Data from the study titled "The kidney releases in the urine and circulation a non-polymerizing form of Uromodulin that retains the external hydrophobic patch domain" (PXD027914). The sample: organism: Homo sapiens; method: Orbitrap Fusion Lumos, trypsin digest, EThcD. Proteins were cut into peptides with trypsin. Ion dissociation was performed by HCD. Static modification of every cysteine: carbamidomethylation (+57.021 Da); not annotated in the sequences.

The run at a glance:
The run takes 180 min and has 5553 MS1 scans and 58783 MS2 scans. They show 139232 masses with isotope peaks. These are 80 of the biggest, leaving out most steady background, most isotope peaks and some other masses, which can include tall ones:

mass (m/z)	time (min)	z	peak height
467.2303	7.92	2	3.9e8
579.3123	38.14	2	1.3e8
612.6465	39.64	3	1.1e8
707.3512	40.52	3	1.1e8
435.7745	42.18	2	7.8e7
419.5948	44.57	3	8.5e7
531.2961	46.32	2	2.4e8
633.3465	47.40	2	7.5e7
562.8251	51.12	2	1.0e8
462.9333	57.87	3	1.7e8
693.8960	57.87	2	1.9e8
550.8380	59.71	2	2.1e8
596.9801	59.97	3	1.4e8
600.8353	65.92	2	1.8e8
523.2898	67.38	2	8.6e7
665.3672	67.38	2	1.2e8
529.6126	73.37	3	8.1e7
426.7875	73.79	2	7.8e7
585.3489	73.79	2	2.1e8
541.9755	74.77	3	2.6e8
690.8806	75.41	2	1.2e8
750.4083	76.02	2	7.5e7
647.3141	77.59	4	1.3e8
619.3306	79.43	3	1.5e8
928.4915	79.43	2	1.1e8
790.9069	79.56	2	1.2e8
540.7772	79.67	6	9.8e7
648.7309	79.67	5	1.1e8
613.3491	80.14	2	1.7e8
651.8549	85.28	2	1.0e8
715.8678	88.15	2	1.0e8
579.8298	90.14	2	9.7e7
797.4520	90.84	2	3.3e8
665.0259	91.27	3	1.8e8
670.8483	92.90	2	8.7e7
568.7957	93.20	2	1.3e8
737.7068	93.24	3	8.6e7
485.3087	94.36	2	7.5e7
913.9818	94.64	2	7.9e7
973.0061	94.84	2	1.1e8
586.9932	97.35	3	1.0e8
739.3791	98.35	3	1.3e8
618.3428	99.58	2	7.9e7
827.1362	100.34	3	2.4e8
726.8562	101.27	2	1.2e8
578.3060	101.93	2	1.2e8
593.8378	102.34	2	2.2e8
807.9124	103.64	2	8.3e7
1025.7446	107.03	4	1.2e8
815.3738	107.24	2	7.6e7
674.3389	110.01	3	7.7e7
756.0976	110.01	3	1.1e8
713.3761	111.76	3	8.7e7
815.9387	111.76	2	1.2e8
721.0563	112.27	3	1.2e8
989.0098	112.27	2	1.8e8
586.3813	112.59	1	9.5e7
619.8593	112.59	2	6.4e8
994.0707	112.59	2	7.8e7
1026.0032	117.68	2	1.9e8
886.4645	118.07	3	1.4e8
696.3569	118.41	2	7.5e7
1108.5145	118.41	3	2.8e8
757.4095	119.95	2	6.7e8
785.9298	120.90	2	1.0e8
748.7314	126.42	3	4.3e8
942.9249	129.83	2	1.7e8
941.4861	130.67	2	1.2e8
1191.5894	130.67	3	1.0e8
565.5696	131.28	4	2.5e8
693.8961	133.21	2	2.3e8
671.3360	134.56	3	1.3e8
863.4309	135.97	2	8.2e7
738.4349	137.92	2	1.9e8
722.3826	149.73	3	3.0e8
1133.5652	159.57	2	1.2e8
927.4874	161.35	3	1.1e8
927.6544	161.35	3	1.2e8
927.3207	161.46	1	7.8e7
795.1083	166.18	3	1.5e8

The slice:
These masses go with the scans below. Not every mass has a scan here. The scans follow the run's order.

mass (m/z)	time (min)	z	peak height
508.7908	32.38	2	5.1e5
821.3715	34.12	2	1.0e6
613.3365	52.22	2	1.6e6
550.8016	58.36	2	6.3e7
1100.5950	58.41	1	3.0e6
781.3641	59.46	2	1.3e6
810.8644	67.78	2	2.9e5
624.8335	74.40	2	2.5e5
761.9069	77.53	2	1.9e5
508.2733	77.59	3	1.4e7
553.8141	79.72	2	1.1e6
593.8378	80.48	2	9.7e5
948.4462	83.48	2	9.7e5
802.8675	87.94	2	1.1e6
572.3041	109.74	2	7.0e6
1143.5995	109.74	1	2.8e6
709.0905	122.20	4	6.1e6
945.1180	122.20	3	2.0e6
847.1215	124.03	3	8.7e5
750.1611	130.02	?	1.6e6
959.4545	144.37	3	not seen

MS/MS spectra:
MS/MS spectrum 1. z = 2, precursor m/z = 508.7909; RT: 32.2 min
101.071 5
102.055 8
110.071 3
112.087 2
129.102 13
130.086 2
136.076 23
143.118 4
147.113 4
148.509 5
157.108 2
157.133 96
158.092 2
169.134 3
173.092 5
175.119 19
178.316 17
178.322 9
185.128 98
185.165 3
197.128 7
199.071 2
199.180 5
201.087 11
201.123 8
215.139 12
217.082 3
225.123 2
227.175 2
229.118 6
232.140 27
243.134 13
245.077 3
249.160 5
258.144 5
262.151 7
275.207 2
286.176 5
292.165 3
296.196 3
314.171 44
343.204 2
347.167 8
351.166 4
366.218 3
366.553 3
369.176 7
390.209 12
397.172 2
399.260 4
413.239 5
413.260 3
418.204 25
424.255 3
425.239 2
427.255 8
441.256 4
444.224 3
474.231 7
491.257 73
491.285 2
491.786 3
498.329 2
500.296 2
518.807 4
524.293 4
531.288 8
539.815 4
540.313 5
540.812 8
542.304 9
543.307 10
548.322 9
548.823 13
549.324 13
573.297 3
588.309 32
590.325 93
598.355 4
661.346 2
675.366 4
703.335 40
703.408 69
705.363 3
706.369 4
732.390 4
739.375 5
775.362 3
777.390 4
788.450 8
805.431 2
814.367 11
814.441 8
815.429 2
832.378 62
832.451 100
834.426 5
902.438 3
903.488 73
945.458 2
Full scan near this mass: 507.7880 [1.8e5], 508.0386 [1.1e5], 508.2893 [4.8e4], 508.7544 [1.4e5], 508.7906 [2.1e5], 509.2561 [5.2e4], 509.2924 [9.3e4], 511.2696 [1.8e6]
Potential peptides: {"IAELVTQSR": 0.99}
Annotation:
immonium Q: 101.071
immonium E: 102.055
immonium R-NH3: 112.087
y1-H2O: 157.108
a2: 157.133
y1-NH3: 158.092
AE-CO internal: 173.092
y1: 175.119
b2: 185.128
AE internal: 201.087
VT internal: 201.123
EL-CO internal: 215.139
EL-H2O internal: 225.123
EL internal: 243.134
y2: 262.151
a3: 286.176
b3: 314.171
y6-H2O++: 343.204
y3: 390.209
a4: 399.260
AELV internal: 413.239
b4: 427.255
y4-NH3: 474.231
y4: 491.257
y5-NH3: 573.297
y5: 590.325
y6: 703.408
y7-H2O: 814.441
y7-NH3: 815.429
y7: 832.451
y8: 903.488
Probably mixed in: ALEDGIADGR (2+), giving y2 232.140, y3 347.167, y4 418.204, y5 531.288, y6 588.309, y7 703.335, y8 832.378, y9 945.458

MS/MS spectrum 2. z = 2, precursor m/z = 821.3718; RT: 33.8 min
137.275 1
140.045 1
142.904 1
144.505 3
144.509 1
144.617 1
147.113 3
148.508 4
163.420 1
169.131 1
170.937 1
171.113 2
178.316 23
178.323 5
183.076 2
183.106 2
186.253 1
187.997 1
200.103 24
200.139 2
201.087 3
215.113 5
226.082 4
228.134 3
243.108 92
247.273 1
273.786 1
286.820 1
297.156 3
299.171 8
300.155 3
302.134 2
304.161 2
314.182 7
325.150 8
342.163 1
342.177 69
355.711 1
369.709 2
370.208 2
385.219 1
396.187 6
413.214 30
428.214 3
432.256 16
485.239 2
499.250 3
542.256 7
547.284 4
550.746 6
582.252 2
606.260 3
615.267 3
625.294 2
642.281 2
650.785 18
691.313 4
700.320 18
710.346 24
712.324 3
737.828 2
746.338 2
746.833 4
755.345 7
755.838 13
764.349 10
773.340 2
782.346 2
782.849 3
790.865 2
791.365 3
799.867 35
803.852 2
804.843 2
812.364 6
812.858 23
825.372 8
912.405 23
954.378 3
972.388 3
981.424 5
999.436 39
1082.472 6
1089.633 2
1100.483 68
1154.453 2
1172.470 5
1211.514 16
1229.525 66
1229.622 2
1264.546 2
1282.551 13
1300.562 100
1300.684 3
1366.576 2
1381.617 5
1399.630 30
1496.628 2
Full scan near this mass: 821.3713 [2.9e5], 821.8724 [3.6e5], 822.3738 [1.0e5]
Potential peptides: {"QQVADTSSDYDREK": 0.98}
Annotation:
y1: 147.113
QVA internal: 299.171
y3: 432.256
b5: 542.256
y4: 547.284
y9++: 550.746
b6-H2O: 625.294
y5: 710.346
b7-H2O: 712.324
p-H2O++: 812.364
p-NH3++: 812.858
y6: 825.372
y7: 912.405
y8-H2O: 981.424
y8: 999.436
y9-H2O: 1082.472
y9: 1100.483
b12: 1366.576

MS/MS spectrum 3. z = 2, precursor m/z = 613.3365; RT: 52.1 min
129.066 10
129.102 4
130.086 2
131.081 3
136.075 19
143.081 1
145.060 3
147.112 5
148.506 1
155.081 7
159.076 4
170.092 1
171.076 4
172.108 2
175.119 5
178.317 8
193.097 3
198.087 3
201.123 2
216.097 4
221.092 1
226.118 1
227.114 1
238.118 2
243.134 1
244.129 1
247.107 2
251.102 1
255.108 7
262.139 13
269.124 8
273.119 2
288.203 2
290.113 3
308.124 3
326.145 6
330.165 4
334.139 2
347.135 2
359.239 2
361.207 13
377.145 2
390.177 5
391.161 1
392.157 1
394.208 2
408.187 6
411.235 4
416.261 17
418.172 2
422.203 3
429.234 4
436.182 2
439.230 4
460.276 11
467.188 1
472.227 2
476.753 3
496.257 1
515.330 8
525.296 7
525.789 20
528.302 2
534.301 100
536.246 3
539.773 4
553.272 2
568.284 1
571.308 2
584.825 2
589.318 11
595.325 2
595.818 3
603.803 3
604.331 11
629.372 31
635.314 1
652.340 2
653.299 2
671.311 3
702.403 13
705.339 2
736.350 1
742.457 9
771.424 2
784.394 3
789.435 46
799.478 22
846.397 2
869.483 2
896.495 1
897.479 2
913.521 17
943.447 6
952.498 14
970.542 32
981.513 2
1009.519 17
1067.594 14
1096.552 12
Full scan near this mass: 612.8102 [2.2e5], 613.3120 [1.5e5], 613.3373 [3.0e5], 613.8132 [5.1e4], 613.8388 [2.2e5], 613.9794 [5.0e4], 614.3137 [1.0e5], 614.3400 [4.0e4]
Potential peptides: {"GTPGNGINVGALR": 0.99}
Annotation:
a2: 131.081
PG internal: 155.081
b2: 159.076
y1: 175.119
b3-H2O: 238.118
PGN internal: 269.124
y2: 288.203
PGNG internal: 326.145
y3: 359.239
y4: 416.261
PGNGI internal: 439.230
b6-NH3: 467.188
y5: 515.330
y11-NH3++: 525.789
y11++: 534.301
PGNGIN internal: 553.272
y12++: 584.825
p-H2O++: 604.331
y6: 629.372
y7: 742.457
y8: 799.478
y9-NH3: 896.495
y9: 913.521
y10: 970.542
y11: 1067.594
Probably mixed in: GASGYSLEVVDK (2+), giving b2 129.066, y1 147.112, b3 216.097, y2 262.139, b4 273.119, y3 361.207, b5 436.182, y4 460.276, y5 589.318, y6 702.403, y7 789.435, y8 952.498, y9 1009.519, y10 1096.552

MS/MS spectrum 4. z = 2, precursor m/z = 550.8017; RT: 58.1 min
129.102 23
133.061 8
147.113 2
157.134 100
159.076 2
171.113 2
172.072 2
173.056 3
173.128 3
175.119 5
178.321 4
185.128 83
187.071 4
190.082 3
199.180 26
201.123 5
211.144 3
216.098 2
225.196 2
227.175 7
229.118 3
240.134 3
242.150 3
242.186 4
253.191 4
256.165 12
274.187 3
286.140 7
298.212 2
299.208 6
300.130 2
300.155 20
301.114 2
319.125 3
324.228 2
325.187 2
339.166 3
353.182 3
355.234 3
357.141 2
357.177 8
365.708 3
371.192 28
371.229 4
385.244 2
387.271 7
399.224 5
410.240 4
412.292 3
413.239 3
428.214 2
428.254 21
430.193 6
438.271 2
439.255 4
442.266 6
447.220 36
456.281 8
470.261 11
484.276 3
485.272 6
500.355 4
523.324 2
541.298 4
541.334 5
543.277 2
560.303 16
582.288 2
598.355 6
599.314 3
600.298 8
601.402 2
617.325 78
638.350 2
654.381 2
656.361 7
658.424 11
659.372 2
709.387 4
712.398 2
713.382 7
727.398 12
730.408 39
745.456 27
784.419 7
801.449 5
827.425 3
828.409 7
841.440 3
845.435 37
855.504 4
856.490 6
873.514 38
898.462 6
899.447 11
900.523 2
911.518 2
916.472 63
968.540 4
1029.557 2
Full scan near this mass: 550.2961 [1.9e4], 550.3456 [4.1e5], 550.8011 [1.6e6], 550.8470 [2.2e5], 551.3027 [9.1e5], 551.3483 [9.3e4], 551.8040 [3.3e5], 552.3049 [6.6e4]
Potential peptides: {"ALADLGLKEGN": 0.99}
Annotation:
y1: 133.061
a2: 157.134
AD-CO internal: 159.076
LG internal: 171.113
y2-H2O: 172.072
y2-NH3: 173.056
b2: 185.128
AD internal: 187.071
y2: 190.082
DL-CO internal: 201.123
DL internal: 229.118
LK internal: 242.186
b3: 256.165
DLG internal: 286.140
GLK internal: 299.208
LAD internal: 300.155
y3-H2O: 301.114
y3: 319.125
b4-H2O: 353.182
ADLG internal: 357.177
y7++: 365.708
b4: 371.192
LKE internal: 371.229
DLGL internal: 399.224
LGLK internal: 412.292
LADL internal: 413.239
y4-NH3: 430.193
y4: 447.220
a5: 456.281
b5: 484.276
b6: 541.298
y5-NH3: 543.277
y5: 560.303
y6-H2O: 599.314
y6-NH3: 600.298
y6: 617.325
b7: 654.381
y7-H2O: 712.398
y7-NH3: 713.382
y7: 730.408
y8-H2O: 827.425
y8-NH3: 828.409
y8: 845.435
y9-H2O: 898.462
y9-NH3: 899.447
b9: 911.518
y9: 916.472
b10: 968.540
y10: 1029.557
Probably mixed in: LIQSGTILVR (2+), giving y1 175.119, b2 227.175, y2 274.187, b3 355.234, y3 387.271, b4 442.266, y4 500.355, y5 601.402, y6 658.424, y7 745.456, y8 873.514

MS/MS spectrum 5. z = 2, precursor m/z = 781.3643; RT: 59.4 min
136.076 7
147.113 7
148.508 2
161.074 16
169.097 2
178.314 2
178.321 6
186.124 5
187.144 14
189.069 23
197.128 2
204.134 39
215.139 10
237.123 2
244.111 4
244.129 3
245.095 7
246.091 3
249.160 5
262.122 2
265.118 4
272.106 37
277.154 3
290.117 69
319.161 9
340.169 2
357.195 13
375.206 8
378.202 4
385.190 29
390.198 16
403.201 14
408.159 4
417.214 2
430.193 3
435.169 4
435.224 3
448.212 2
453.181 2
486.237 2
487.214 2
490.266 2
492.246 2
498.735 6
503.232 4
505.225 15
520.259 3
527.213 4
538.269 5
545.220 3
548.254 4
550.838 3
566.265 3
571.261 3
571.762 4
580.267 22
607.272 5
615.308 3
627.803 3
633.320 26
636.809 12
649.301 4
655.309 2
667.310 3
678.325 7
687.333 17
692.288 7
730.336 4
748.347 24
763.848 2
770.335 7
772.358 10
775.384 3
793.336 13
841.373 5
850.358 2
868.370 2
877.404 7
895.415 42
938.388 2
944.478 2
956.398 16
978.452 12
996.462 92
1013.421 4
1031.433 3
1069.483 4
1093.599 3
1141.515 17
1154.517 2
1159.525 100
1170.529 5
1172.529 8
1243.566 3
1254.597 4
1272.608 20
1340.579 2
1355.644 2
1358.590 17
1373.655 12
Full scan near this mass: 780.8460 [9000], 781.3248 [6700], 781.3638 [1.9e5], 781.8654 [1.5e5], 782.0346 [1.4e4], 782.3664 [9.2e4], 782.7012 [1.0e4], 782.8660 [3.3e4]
Potential peptides: {"GMTLYTFDKDADGK": 0.99}
Annotation:
immonium Y: 136.076
y1: 147.113
a2: 161.074
y2-H2O: 186.124
TL-CO internal: 187.144
b2: 189.069
TL-H2O internal: 197.128
y2: 204.134
TL internal: 215.139
YT-CO internal: 237.123
DK internal: 244.129
LY-CO internal: 249.160
a3: 262.122
YT internal: 265.118
b3-H2O: 272.106
LY internal: 277.154
b3: 290.117
y3: 319.161
a4: 375.206
TLY internal: 378.202
b4-H2O: 385.190
y4: 390.198
b4: 403.201
DKDA internal: 430.193
y8++: 448.212
y5-H2O: 487.214
TFDK internal: 492.246
y9++: 498.735
y5: 505.225
YTFD internal: 527.213
a5: 538.269
b5-H2O: 548.254
b5: 566.265
y10-H2O++: 571.261
y10-H2O++ iso1: 571.762
y10++: 580.267
y6-H2O: 615.308
y11-H2O++: 627.803
y6: 633.320
y11++: 636.809
b6-H2O: 649.301
b6: 667.310
y12-H2O++: 678.325
y12++: 687.333
y7-H2O: 730.336
y7: 748.347
p-H2O++: 772.358
y8-H2O: 877.404
y8: 895.415
y9-H2O: 978.452
y9: 996.462
y10-H2O: 1141.515
b10-H2O: 1154.517
y10: 1159.525
b10: 1172.529
b11: 1243.566
y11-H2O: 1254.597
y11: 1272.608
b12-H2O: 1340.579
y12-H2O: 1355.644
b12: 1358.590
y12: 1373.655

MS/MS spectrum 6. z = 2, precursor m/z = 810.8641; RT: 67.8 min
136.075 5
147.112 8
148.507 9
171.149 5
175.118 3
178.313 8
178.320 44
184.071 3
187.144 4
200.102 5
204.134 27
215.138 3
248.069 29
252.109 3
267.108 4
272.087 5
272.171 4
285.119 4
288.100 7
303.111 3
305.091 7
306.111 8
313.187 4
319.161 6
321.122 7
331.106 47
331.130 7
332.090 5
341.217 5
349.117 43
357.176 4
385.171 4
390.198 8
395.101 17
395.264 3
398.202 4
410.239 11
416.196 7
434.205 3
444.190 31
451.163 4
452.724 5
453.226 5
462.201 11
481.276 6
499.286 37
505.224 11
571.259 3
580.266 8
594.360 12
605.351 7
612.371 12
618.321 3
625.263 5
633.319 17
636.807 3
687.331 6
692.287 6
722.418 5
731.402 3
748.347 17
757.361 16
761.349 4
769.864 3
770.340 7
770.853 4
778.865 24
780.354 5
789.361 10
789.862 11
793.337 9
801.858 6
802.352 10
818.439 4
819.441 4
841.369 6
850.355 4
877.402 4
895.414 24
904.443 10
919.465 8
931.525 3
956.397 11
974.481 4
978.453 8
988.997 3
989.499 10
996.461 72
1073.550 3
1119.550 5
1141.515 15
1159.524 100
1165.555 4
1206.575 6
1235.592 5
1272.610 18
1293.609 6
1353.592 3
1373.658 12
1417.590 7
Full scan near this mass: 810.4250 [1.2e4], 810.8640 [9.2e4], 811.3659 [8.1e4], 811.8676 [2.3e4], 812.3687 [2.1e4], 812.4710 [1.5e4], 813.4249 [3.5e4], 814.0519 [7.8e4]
Relative to scan 5, the neutral mass is about 59.00 Da heavier. Shared peaks include that scan's y8, y9, y10, y10++, y11, y11++, y12 and y12++. Moved by the same mass: scan 5's b2 to 248.069, b3 to 349.117, b4 to 462.201, b5 to 625.263, b12 to 1417.590.
Potential peptides: {"(+43.01)-GM(+15.99)TLYTFDKDADGK": 0.90}
Annotation:
immonium Y: 136.075
y1: 147.112
b2-CH4SO: 184.071
TL-CO internal: 187.144
y2: 204.134
TL internal: 215.138
b2: 248.069
b3-CH4SO: 285.119
y3: 319.161
a3: 321.122
b3-H2O: 331.106
b3: 349.117
y4: 390.198
b4-CH4SO: 398.202
a4: 434.205
b4-H2O: 444.190
b4: 462.201
y5: 505.224
y10-H2O++: 571.259
y10++: 580.266
b5: 625.263
y6: 633.319
y11++: 636.807
y12++: 687.331
y7: 748.347
p-CH4SO++: 778.865
p-H2O++: 801.858
p-NH3++: 802.352
y8-H2O: 877.402
y8: 895.414
y9-H2O: 978.453
y9: 996.461
y10-H2O: 1141.515
y10: 1159.524
y11: 1272.610
b12-CH4SO: 1353.592
y12: 1373.658
b12: 1417.590

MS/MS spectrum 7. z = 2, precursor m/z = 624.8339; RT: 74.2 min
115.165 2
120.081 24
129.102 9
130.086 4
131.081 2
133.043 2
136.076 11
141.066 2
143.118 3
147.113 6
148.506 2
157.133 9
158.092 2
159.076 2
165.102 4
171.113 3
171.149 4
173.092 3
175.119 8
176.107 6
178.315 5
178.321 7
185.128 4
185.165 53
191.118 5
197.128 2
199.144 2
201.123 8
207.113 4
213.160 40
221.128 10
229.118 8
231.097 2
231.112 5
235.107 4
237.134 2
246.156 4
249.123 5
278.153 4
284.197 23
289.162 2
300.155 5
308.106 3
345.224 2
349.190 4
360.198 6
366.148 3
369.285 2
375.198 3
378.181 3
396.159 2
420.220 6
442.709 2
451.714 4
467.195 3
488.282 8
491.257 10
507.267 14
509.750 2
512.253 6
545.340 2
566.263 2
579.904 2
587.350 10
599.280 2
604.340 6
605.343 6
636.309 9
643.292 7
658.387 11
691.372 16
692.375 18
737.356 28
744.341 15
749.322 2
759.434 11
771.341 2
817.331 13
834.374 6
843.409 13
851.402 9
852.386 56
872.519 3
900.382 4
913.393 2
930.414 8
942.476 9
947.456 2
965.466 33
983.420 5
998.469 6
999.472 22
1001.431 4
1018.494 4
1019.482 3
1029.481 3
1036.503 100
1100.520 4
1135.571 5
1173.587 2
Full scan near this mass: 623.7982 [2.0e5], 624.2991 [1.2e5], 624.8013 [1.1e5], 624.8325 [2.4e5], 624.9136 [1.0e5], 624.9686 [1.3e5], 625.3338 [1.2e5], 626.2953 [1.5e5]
Potential peptides: {"LVALDTEFANR": 0.99}
Annotation:
immonium F: 120.081
VA-CO internal: 143.118
AL-CO internal: 157.133
y1-NH3: 158.092
VA internal: 171.113
y1: 175.119
AL internal: 185.128
a2: 185.165
LD-CO internal: 201.123
b2: 213.160
LD internal: 229.118
TE internal: 231.097
b3: 284.197
y2: 289.162
ALD internal: 300.155
y3: 360.198
y4: 507.267
y9-H2O++: 509.750
y5: 636.309
y6: 737.356
y7-H2O: 834.374
y7: 852.386
y8-H2O: 947.456
y8: 965.466
y9-H2O: 1018.494
y9-NH3: 1019.482
y9: 1036.503
y10: 1135.571
Probably mixed in: FTFCSLASTGR (2+), giving b2 249.123, y4 420.220, y5 491.257, y6 604.340, y7 691.372, y8 851.402, y9 998.469

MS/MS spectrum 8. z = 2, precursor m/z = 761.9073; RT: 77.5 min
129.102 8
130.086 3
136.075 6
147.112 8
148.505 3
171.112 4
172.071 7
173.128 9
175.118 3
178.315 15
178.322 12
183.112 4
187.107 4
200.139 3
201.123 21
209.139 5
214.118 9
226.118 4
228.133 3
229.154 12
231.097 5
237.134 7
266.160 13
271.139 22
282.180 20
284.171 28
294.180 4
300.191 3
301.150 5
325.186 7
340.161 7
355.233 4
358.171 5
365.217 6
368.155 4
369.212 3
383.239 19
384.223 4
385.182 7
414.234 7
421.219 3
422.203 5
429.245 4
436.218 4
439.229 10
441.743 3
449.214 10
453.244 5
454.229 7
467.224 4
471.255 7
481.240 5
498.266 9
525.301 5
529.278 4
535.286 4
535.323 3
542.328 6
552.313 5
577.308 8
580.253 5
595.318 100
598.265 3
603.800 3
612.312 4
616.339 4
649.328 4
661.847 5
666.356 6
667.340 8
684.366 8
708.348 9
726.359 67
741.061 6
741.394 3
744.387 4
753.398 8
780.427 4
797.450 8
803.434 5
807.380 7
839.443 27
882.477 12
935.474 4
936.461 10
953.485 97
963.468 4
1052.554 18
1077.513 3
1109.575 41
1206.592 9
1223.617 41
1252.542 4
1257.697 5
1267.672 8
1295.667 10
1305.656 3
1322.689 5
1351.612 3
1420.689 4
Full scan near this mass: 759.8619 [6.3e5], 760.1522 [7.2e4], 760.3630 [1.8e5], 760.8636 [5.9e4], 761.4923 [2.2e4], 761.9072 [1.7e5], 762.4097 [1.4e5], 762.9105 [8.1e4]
Potential peptides: {"LSVNGVNIMPDVHK": 0.99}
Annotation:
y1-H2O: 129.102
y1-NH3: 130.086
y1: 147.112
NG internal: 172.071
a2: 173.128
b2-H2O: 183.112
SV internal: 187.107
NI-CO internal: 200.139
b2: 201.123
VH-CO internal: 209.139
VN internal: 214.118
NI internal: 228.133
VH internal: 237.134
y2-H2O: 266.160
VNG internal: 271.139
b3-H2O: 282.180
y2: 284.171
b3: 300.191
SVN internal: 301.150
SVNG internal: 358.171
y3: 383.239
GVNI internal: 384.223
NGVN internal: 385.182
b4: 414.234
PDVH internal: 449.214
b5-H2O: 453.244
b5-NH3: 454.229
b5: 471.255
y4-NH3: 481.240
y4: 498.266
b6-H2O: 552.313
y5-H2O: 577.308
y5: 595.318
y11-NH3++: 603.800
y11++: 612.312
y12++: 661.847
b7-H2O: 666.356
b7-NH3: 667.340
b7: 684.366
y6-H2O: 708.348
y6: 726.359
p-NH3++: 753.398
b8-NH3: 780.427
b8: 797.450
y7: 839.443
y8-H2O: 935.474
y8-NH3: 936.461
y8: 953.485
y9: 1052.554
y10: 1109.575
y11-NH3: 1206.592
y11: 1223.617
y12-NH3: 1305.656
y12: 1322.689

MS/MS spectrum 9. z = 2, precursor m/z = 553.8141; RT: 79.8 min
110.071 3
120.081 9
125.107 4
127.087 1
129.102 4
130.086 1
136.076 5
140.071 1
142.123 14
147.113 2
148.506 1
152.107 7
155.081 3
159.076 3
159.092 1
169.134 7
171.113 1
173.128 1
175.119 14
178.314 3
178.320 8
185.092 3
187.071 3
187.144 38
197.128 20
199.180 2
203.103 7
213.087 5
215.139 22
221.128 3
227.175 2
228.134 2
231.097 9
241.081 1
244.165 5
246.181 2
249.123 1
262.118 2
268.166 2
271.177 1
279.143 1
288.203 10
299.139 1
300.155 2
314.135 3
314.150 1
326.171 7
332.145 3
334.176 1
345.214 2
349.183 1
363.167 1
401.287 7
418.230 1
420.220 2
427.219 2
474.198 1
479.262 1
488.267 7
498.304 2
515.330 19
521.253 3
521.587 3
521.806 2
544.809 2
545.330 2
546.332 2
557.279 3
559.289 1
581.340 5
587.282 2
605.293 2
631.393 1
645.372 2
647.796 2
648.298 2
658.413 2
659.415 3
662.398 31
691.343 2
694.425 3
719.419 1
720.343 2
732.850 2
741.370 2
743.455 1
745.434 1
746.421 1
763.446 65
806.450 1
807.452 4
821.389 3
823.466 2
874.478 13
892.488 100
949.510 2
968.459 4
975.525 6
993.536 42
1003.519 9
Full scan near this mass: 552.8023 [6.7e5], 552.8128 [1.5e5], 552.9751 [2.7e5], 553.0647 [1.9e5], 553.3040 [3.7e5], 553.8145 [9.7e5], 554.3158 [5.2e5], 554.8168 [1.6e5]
Potential peptides: {"LTETFNILR": 0.99}
Annotation:
immonium F: 120.081
y1: 175.119
a2: 187.144
b2-H2O: 197.128
IL-CO internal: 199.180
TE-CO internal: 203.103
TE-H2O internal: 213.087
b2: 215.139
TF-CO internal: 221.128
IL internal: 227.175
NI internal: 228.134
TE internal: 231.097
TF internal: 249.123
FN internal: 262.118
y2-NH3: 271.177
y2: 288.203
TET-H2O internal: 314.135
b3-H2O: 326.171
TET internal: 332.145
TFN internal: 363.167
y3: 401.287
b4-H2O: 427.219
y8-H2O++: 488.267
y4-NH3: 498.304
y4: 515.330
p-H2O++: 544.809
y5-NH3: 645.372
y5: 662.398
y6-H2O: 745.434
y6-NH3: 746.421
y6: 763.446
y7-H2O: 874.478
y7: 892.488
y8-H2O: 975.525
y8: 993.536
Probably mixed in: DALM(+15.99)ISLTPK (2+), giving y1 147.113, b2 187.071, y2 244.165, b3 300.155, y3 345.214, y5 545.330, y6 658.413

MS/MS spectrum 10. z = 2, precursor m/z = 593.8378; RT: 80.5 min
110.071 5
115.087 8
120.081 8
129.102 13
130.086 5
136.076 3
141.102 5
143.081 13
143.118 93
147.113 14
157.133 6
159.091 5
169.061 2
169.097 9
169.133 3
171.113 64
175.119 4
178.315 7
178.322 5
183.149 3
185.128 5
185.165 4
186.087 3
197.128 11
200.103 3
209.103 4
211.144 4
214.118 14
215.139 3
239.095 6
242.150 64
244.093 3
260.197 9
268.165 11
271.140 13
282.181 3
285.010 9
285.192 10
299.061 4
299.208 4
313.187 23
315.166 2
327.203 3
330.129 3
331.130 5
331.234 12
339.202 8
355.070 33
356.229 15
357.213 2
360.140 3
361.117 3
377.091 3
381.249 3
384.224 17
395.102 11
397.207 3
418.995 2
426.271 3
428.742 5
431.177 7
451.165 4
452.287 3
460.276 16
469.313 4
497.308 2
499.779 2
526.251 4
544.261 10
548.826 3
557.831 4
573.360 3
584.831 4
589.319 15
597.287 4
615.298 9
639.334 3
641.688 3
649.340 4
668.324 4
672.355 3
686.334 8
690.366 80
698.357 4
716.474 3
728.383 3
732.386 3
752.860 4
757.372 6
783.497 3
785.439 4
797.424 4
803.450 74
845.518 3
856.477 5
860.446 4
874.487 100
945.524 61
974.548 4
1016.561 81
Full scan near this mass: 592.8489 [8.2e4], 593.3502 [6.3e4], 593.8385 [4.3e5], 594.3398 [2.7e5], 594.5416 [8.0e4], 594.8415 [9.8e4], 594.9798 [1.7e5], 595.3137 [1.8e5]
Potential peptides: {"GIAAALTEEALK": 0.99}
Annotation:
AA-CO internal: 115.087
y1-H2O: 129.102
y1-NH3: 130.086
AA internal: 143.081
a2: 143.118
y1: 147.113
IA-CO internal: 157.133
b2: 171.113
IA internal: 185.128
LT-H2O internal: 197.128
AAA internal: 214.118
LT internal: 215.139
b3: 242.150
y2: 260.197
a4: 285.192
b4: 313.187
IAAA internal: 327.203
EEA internal: 330.129
y3: 331.234
a5: 356.229
AALT internal: 357.213
TEE internal: 360.140
b5: 384.224
y8-H2O++: 428.742
TEEA internal: 431.177
y4: 460.276
a6: 469.313
b6: 497.308
y10-H2O++: 499.779
p-H2O++: 584.831
y5: 589.319
y6-H2O: 672.355
y6: 690.366
y7-H2O: 785.439
y7: 803.450
y8-H2O: 856.477
y8: 874.487
y9: 945.524
y10: 1016.561

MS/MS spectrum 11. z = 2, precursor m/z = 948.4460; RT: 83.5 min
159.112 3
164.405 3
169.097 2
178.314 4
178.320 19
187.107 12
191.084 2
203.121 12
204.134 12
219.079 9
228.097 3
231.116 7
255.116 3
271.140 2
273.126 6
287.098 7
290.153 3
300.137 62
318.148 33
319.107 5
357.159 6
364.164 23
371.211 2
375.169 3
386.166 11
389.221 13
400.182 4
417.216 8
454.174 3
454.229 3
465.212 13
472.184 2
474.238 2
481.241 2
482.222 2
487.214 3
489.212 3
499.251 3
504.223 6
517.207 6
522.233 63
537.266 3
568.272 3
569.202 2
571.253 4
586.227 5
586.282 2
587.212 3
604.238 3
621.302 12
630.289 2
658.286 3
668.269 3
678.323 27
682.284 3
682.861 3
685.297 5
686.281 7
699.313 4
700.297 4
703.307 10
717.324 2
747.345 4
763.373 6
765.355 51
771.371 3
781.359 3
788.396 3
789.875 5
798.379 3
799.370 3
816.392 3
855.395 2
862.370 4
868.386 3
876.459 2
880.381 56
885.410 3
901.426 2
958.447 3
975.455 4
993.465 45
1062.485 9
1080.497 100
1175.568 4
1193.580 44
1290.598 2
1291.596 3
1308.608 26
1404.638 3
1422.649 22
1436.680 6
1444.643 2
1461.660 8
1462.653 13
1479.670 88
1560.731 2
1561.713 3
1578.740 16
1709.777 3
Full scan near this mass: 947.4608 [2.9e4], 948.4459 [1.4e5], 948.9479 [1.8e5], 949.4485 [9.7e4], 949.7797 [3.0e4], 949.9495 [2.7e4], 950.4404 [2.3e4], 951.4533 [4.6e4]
Potential peptides: {"VSMVGNDLSLDSGVGTCGK": 0.99}
Annotation:
a2: 159.112
b2-H2O: 169.097
b2: 187.107
SM-CO internal: 191.084
MV-CO internal: 203.121
y2: 204.134
SM internal: 219.079
MV internal: 231.116
VGN internal: 271.140
GND internal: 287.098
a3: 290.153
b3-H2O: 300.137
b3: 318.148
GTC internal: 319.107
y3: 364.164
SMVG internal: 375.169
VGND internal: 386.166
a4: 389.221
GNDL internal: 400.182
b4: 417.216
y4: 465.212
b5: 474.238
y5-H2O: 504.223
y5: 522.233
b6-NH3: 571.253
y6: 621.302
y7: 678.323
b7-H2O: 685.297
b7-NH3: 686.281
b7: 703.307
y8-H2O: 747.345
y8: 765.355
y16-NH3++: 781.359
a8: 788.396
y16++: 789.875
b8-H2O: 798.379
b8-NH3: 799.370
b8: 816.392
y17++: 855.395
y9-H2O: 862.370
y9: 880.381
b9-H2O: 885.410
y10-H2O: 975.455
y10: 993.465
y11-H2O: 1062.485
y11: 1080.497
y12-H2O: 1175.568
y12: 1193.580
y13-H2O: 1290.598
y13-H2O iso1: 1291.596
y13: 1308.608
y14-H2O: 1404.638
y14: 1422.649
y15-H2O: 1461.660
y15-NH3: 1462.653
y15: 1479.670
y16-H2O: 1560.731
y16-NH3: 1561.713
y16: 1578.740
y17: 1709.777

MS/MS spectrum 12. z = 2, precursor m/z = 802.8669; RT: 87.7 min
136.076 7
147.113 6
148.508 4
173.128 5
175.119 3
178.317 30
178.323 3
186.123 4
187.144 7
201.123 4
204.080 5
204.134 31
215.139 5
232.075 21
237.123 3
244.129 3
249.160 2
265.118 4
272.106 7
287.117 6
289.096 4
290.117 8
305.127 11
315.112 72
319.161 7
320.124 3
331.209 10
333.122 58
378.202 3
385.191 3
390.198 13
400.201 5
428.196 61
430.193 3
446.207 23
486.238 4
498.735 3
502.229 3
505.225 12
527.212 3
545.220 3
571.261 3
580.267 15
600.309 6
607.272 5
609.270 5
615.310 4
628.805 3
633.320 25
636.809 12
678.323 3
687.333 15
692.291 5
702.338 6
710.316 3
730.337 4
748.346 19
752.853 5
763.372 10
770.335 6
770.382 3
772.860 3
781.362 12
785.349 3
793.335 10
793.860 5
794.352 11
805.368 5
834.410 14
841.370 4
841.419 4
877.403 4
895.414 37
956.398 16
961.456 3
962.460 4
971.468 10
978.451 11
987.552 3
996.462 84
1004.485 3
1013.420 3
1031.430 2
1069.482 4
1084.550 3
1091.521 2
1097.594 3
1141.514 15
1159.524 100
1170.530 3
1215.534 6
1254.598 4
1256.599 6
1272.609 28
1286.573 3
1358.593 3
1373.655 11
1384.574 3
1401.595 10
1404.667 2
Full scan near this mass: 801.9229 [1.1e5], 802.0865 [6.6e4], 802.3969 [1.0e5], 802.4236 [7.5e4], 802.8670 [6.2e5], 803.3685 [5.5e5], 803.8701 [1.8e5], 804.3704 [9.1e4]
Compared with scan 6, the neutral mass is about 15.99 Da lighter. Recurring here: that scan's y8, y9, y10, y10++, y11, y11++, y12 and y12++. Shifted by that mass: that scan's b2 to 232.075, b3 to 333.122, b4 to 446.207, b5 to 609.270, b12 to 1401.595.
Potential peptides: {"(+43.01)-GMTLYTFDKDADGK": 0.90}
Annotation:
immonium Y: 136.076
y1: 147.113
y2-H2O: 186.123
TL-CO internal: 187.144
a2: 204.080
y2: 204.134
TL internal: 215.139
b2: 232.075
YT-CO internal: 237.123
DK internal: 244.129
YT internal: 265.118
a3: 305.127
b3-H2O: 315.112
y3: 319.161
b3: 333.122
TLY internal: 378.202
y4: 390.198
b4-H2O: 428.196
DKDA internal: 430.193
b4: 446.207
y9++: 498.735
y5: 505.225
YTFD internal: 527.212
y10-H2O++: 571.261
y10++: 580.267
b5: 609.270
y6-H2O: 615.310
y6: 633.320
y11++: 636.809
y12-H2O++: 678.323
y12++: 687.333
b12-H2O++: 692.291
b6: 710.316
y7-H2O: 730.337
y7: 748.346
y13++: 752.853
p-H2O++: 793.860
p-NH3++: 794.352
y8-H2O: 877.403
y8: 895.414
y9-H2O: 978.451
y9: 996.462
y10-H2O: 1141.514
y10: 1159.524
b10: 1215.534
y11-H2O: 1254.598
y11: 1272.609
b11: 1286.573
y12: 1373.655
b12-NH3: 1384.574
b12: 1401.595

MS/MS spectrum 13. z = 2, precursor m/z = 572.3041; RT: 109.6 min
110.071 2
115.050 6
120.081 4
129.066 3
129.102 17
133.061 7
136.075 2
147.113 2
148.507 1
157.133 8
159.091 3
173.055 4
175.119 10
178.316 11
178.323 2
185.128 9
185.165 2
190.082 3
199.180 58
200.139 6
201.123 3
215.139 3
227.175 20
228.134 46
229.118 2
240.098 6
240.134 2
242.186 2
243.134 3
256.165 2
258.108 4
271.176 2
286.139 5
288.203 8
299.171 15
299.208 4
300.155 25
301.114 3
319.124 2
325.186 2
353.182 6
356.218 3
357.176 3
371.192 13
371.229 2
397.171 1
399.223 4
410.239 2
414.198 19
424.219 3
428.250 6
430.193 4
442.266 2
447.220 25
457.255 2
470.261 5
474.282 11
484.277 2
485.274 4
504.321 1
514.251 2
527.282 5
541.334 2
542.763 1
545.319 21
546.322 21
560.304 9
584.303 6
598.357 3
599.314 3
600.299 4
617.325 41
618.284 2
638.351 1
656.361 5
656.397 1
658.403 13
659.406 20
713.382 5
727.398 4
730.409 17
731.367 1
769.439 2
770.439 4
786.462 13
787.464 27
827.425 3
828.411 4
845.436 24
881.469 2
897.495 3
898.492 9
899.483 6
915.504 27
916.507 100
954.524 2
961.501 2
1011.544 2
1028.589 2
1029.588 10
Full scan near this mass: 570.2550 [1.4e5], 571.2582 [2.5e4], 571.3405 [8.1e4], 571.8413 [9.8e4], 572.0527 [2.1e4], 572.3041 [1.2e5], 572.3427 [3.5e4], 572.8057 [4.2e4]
Compared with scan 4, this peptide measures about 43.00 Da heavier. The peaks in common include that scan's y1, y2, y3, y4, y5, y6, y7 and y8. Moved by the same mass: that scan's b2 to 228.134, b3 to 299.171, b4 to 414.198, b5 to 527.282, b6 to 584.303.
Potential peptides: {"(+43.01)-ALADLGLKEGN": 0.90}
Annotation:
b1: 115.050
y1: 133.061
y2-NH3: 173.055
y2: 190.082
a2: 200.139
b2: 228.134
a3: 271.176
DLG internal: 286.139
b3: 299.171
GLK internal: 299.208
LAD internal: 300.155
y3-H2O: 301.114
y3: 319.124
ADLG internal: 357.176
LKE internal: 371.229
DLGL internal: 399.223
b4: 414.198
GLKE internal: 428.250
y4-NH3: 430.193
y4: 447.220
b5: 527.282
y5: 560.304
b6: 584.303
y6-H2O: 599.314
y6-NH3: 600.299
y6: 617.325
y7-NH3: 713.382
y7: 730.409
y8-H2O: 827.425
y8-NH3: 828.411
y8: 845.436
b9: 954.524
b10: 1011.544

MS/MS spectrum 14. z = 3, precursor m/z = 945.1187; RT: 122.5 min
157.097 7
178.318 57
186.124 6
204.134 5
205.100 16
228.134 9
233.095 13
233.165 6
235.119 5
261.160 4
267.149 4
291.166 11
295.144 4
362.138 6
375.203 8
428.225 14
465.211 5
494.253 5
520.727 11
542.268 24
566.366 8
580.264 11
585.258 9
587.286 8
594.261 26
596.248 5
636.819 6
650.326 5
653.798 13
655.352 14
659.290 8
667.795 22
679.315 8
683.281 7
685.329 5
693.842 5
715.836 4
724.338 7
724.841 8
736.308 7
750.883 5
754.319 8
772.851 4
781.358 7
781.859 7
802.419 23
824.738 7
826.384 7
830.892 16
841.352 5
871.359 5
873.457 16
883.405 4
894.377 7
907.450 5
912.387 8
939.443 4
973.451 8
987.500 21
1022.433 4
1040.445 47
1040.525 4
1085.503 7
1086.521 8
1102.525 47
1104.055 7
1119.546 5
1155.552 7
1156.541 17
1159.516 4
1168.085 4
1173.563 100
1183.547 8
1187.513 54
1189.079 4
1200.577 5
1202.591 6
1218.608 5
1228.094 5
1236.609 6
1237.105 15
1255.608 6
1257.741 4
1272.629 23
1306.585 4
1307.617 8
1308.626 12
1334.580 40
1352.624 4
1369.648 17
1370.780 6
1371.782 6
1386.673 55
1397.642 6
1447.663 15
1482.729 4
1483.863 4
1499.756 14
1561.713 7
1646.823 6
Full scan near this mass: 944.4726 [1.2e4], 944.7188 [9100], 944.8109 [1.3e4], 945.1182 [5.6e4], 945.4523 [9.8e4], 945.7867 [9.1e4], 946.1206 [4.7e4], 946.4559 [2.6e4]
Potential peptides: {"TMEPHSASAQFFINVADNAFLNHSGK": 0.99}
Annotation:
y2-H2O: 186.124
y2: 204.134
a2: 205.100
IN internal: 228.134
b2: 233.095
FI-CO internal: 233.165
PH internal: 235.119
FI internal: 261.160
FF-CO internal: 267.149
y3: 291.166
FF internal: 295.144
b3: 362.138
FIN internal: 375.203
y4: 428.225
y9++: 494.253
b10++: 520.727
y5: 542.268
b11-H2O++: 585.258
y11++: 587.286
b11++: 594.261
b5: 596.248
y12++: 636.819
y6: 655.352
b12++: 667.795
b6: 683.281
y13-NH3++: 685.329
y13++: 693.842
b13++: 724.338
b13++ iso1: 724.841
b7-H2O: 736.308
b7: 754.319
b14-NH3++: 772.851
b14++: 781.358
b14++ iso1: 781.859
y7: 802.419
y23+++: 824.738
b15++: 830.892
b8: 841.352
y8: 873.457
b9-H2O: 894.377
b9: 912.387
p-NH3+++: 939.443
y9: 987.500
b10-H2O: 1022.433
b10: 1040.445
y19++: 1040.525
y10-NH3: 1085.503
y10: 1102.525
y21++: 1119.546
y11-H2O: 1155.552
y11-NH3: 1156.541
a11: 1159.516
y11: 1173.563
b11: 1187.513
y23-NH3++: 1228.094
y23++: 1236.609
y23++ iso1: 1237.105
y12-NH3: 1255.608
y12: 1272.629
a12: 1306.585
b12: 1334.580
y13-NH3: 1369.648
y13: 1386.673
b13: 1447.663
y14-NH3: 1482.729
y14: 1499.756
b14: 1561.713
y15: 1646.823

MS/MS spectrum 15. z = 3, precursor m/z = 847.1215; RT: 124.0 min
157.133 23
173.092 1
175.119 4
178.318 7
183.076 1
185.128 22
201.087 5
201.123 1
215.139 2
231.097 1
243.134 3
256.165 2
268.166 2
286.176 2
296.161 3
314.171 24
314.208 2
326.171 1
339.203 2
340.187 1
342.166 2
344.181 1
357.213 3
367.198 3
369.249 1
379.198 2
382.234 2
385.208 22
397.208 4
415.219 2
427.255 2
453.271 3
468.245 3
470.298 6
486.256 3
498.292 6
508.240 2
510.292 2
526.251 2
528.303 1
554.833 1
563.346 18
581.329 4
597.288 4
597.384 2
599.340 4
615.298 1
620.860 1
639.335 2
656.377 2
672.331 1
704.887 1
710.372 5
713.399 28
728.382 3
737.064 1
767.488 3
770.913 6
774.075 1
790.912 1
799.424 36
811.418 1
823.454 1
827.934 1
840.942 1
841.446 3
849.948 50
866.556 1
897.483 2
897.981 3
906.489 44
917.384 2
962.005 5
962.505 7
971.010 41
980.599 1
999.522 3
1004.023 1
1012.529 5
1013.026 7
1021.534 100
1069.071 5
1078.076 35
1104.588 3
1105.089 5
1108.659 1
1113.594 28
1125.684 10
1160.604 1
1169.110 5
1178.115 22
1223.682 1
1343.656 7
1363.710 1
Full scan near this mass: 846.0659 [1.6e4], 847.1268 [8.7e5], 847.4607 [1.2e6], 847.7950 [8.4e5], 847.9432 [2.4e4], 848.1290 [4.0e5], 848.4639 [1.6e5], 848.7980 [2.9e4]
Potential peptides: {"ALEALTELTGDNADQNVGIAVLRR": 0.99}
Annotation:
a2: 157.133
EA-CO internal: 173.092
y1: 175.119
EA-H2O internal: 183.076
b2: 185.128
EA internal: 201.087
LT internal: 215.139
TE internal: 231.097
LE internal: 243.134
a3: 286.176
b3-H2O: 296.161
b3: 314.171
LTE-H2O internal: 326.171
LTE internal: 344.181
a4: 357.213
b4-H2O: 367.198
b4: 385.208
EALT internal: 415.219
LEAL internal: 427.255
a5: 470.298
b5: 498.292
y10-NH3++: 554.833
y10++: 563.346
b6-H2O: 581.329
y5-NH3: 597.384
b6: 599.340
y11++: 620.860
y12++: 656.377
y13-NH3++: 704.887
b7-H2O: 710.372
y13++: 713.399
b7: 728.382
y7-NH3: 767.488
y14++: 770.913
y15-NH3++: 790.912
y15++: 799.424
b8-H2O: 823.454
y16-H2O++: 840.942
p-NH3+++: 841.446
y16++: 849.948
y8-NH3: 866.556
y17-H2O++: 897.483
y17-NH3++: 897.981
y17++: 906.489
y18-H2O++: 962.005
y18-NH3++: 962.505
y18++: 971.010
y9-NH3: 980.599
y19-H2O++: 1012.529
y19-NH3++: 1013.026
y19++: 1021.534
y20-H2O++: 1069.071
y20++: 1078.076
y21-H2O++: 1104.588
y21-NH3++: 1105.089
y10-NH3: 1108.659
y21++: 1113.594
y10: 1125.684
y22-H2O++: 1169.110
y22++: 1178.115
y11-NH3: 1223.682

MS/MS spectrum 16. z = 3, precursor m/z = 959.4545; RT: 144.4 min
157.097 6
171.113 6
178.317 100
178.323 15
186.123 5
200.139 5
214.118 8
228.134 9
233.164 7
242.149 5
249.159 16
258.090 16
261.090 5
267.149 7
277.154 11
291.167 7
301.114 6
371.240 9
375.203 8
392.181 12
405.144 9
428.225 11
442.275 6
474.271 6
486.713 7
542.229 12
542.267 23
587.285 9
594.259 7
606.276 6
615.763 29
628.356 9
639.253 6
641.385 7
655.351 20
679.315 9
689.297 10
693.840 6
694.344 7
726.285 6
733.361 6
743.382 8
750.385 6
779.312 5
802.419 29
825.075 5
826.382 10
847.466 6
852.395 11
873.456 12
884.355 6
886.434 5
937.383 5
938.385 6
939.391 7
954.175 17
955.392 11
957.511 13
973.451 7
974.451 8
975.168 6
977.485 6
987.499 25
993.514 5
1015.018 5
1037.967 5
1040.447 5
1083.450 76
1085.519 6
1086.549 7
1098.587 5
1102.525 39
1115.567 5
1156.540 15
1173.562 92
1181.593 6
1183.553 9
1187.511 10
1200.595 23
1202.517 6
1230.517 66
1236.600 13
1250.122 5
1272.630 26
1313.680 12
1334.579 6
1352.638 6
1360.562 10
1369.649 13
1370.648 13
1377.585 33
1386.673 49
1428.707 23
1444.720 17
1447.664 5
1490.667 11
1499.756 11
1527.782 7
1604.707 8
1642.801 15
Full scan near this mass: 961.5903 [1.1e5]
Relative to scan 14, this peptide measures about 43.01 Da heavier. Recurring here: that scan's y10, y11, y11++, y12, y13, y13++, y14 and y23++. Shifted by that mass: scan 14's b3 to 405.144, b5 to 639.253, b6 to 726.285, b8 to 884.355, b9 to 955.392.
Potential peptides: {"(+43.01)-TMEPHSASAQFFINVADNAFLNHSGK": 0.75}
Annotation:
VA internal: 171.113
y2-H2O: 186.123
IN-CO internal: 200.139
NV internal: 214.118
IN internal: 228.134
b2-H2O: 258.090
ME internal: 261.090
y3: 291.167
ADN internal: 301.114
FIN internal: 375.203
b3: 405.144
y4: 428.225
FINV internal: 474.271
b10++: 542.229
y5: 542.267
y11++: 587.285
b11++: 615.763
b5: 639.253
y6: 655.351
b12++: 689.297
y13++: 693.840
y13++ iso1: 694.344
b6: 726.285
y14++: 750.385
b7-H2O: 779.312
y7: 802.419
b15++: 852.395
y8: 873.456
b8: 884.355
b9-H2O: 937.383
b9-H2O iso1: 938.385
b9-H2O iso2: 939.391
b9: 955.392
y9: 987.499
b19++: 1037.967
b10: 1083.450
y10: 1102.525
y11-NH3: 1156.540
y11: 1173.562
a11: 1202.517
b11: 1230.517
y23++: 1236.600
y12: 1272.630
b12-NH3: 1360.562
y13-NH3: 1369.649
y13-NH3 iso1: 1370.648
b12: 1377.585
y13: 1386.673
b13: 1490.667
y14: 1499.756
b14: 1604.707

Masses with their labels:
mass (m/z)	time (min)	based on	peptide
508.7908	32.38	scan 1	IAELVTQSR
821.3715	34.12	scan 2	QQVADTSSDYDREK
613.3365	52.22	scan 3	GTPGNGINVGALR
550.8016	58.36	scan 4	ALADLGLKEGN
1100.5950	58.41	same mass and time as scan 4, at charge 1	ALADLGLKEGN
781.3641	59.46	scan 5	GMTLYTFDKDADGK
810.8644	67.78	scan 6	(+43.01)-GM(+15.99)TLYTFDKDADGK
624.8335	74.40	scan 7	LVALDTEFANR
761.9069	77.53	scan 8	LSVNGVNIMPDVHK
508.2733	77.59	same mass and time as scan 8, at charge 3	LSVNGVNIMPDVHK
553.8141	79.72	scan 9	LTETFNILR
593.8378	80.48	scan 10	GIAAALTEEALK
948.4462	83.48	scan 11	VSMVGNDLSLDSGVGTCGK
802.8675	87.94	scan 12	(+43.01)-GMTLYTFDKDADGK
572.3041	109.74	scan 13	(+43.01)-ALADLGLKEGN
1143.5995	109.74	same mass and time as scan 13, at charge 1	(+43.01)-ALADLGLKEGN
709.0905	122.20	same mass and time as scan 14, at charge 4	TMEPHSASAQFFINVADNAFLNHSGK
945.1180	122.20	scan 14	TMEPHSASAQFFINVADNAFLNHSGK
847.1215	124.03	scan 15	ALEALTELTGDNADQNVGIAVLRR
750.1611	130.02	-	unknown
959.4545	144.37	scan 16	(+43.01)-TMEPHSASAQFFINVADNAFLNHSGK (uncertain)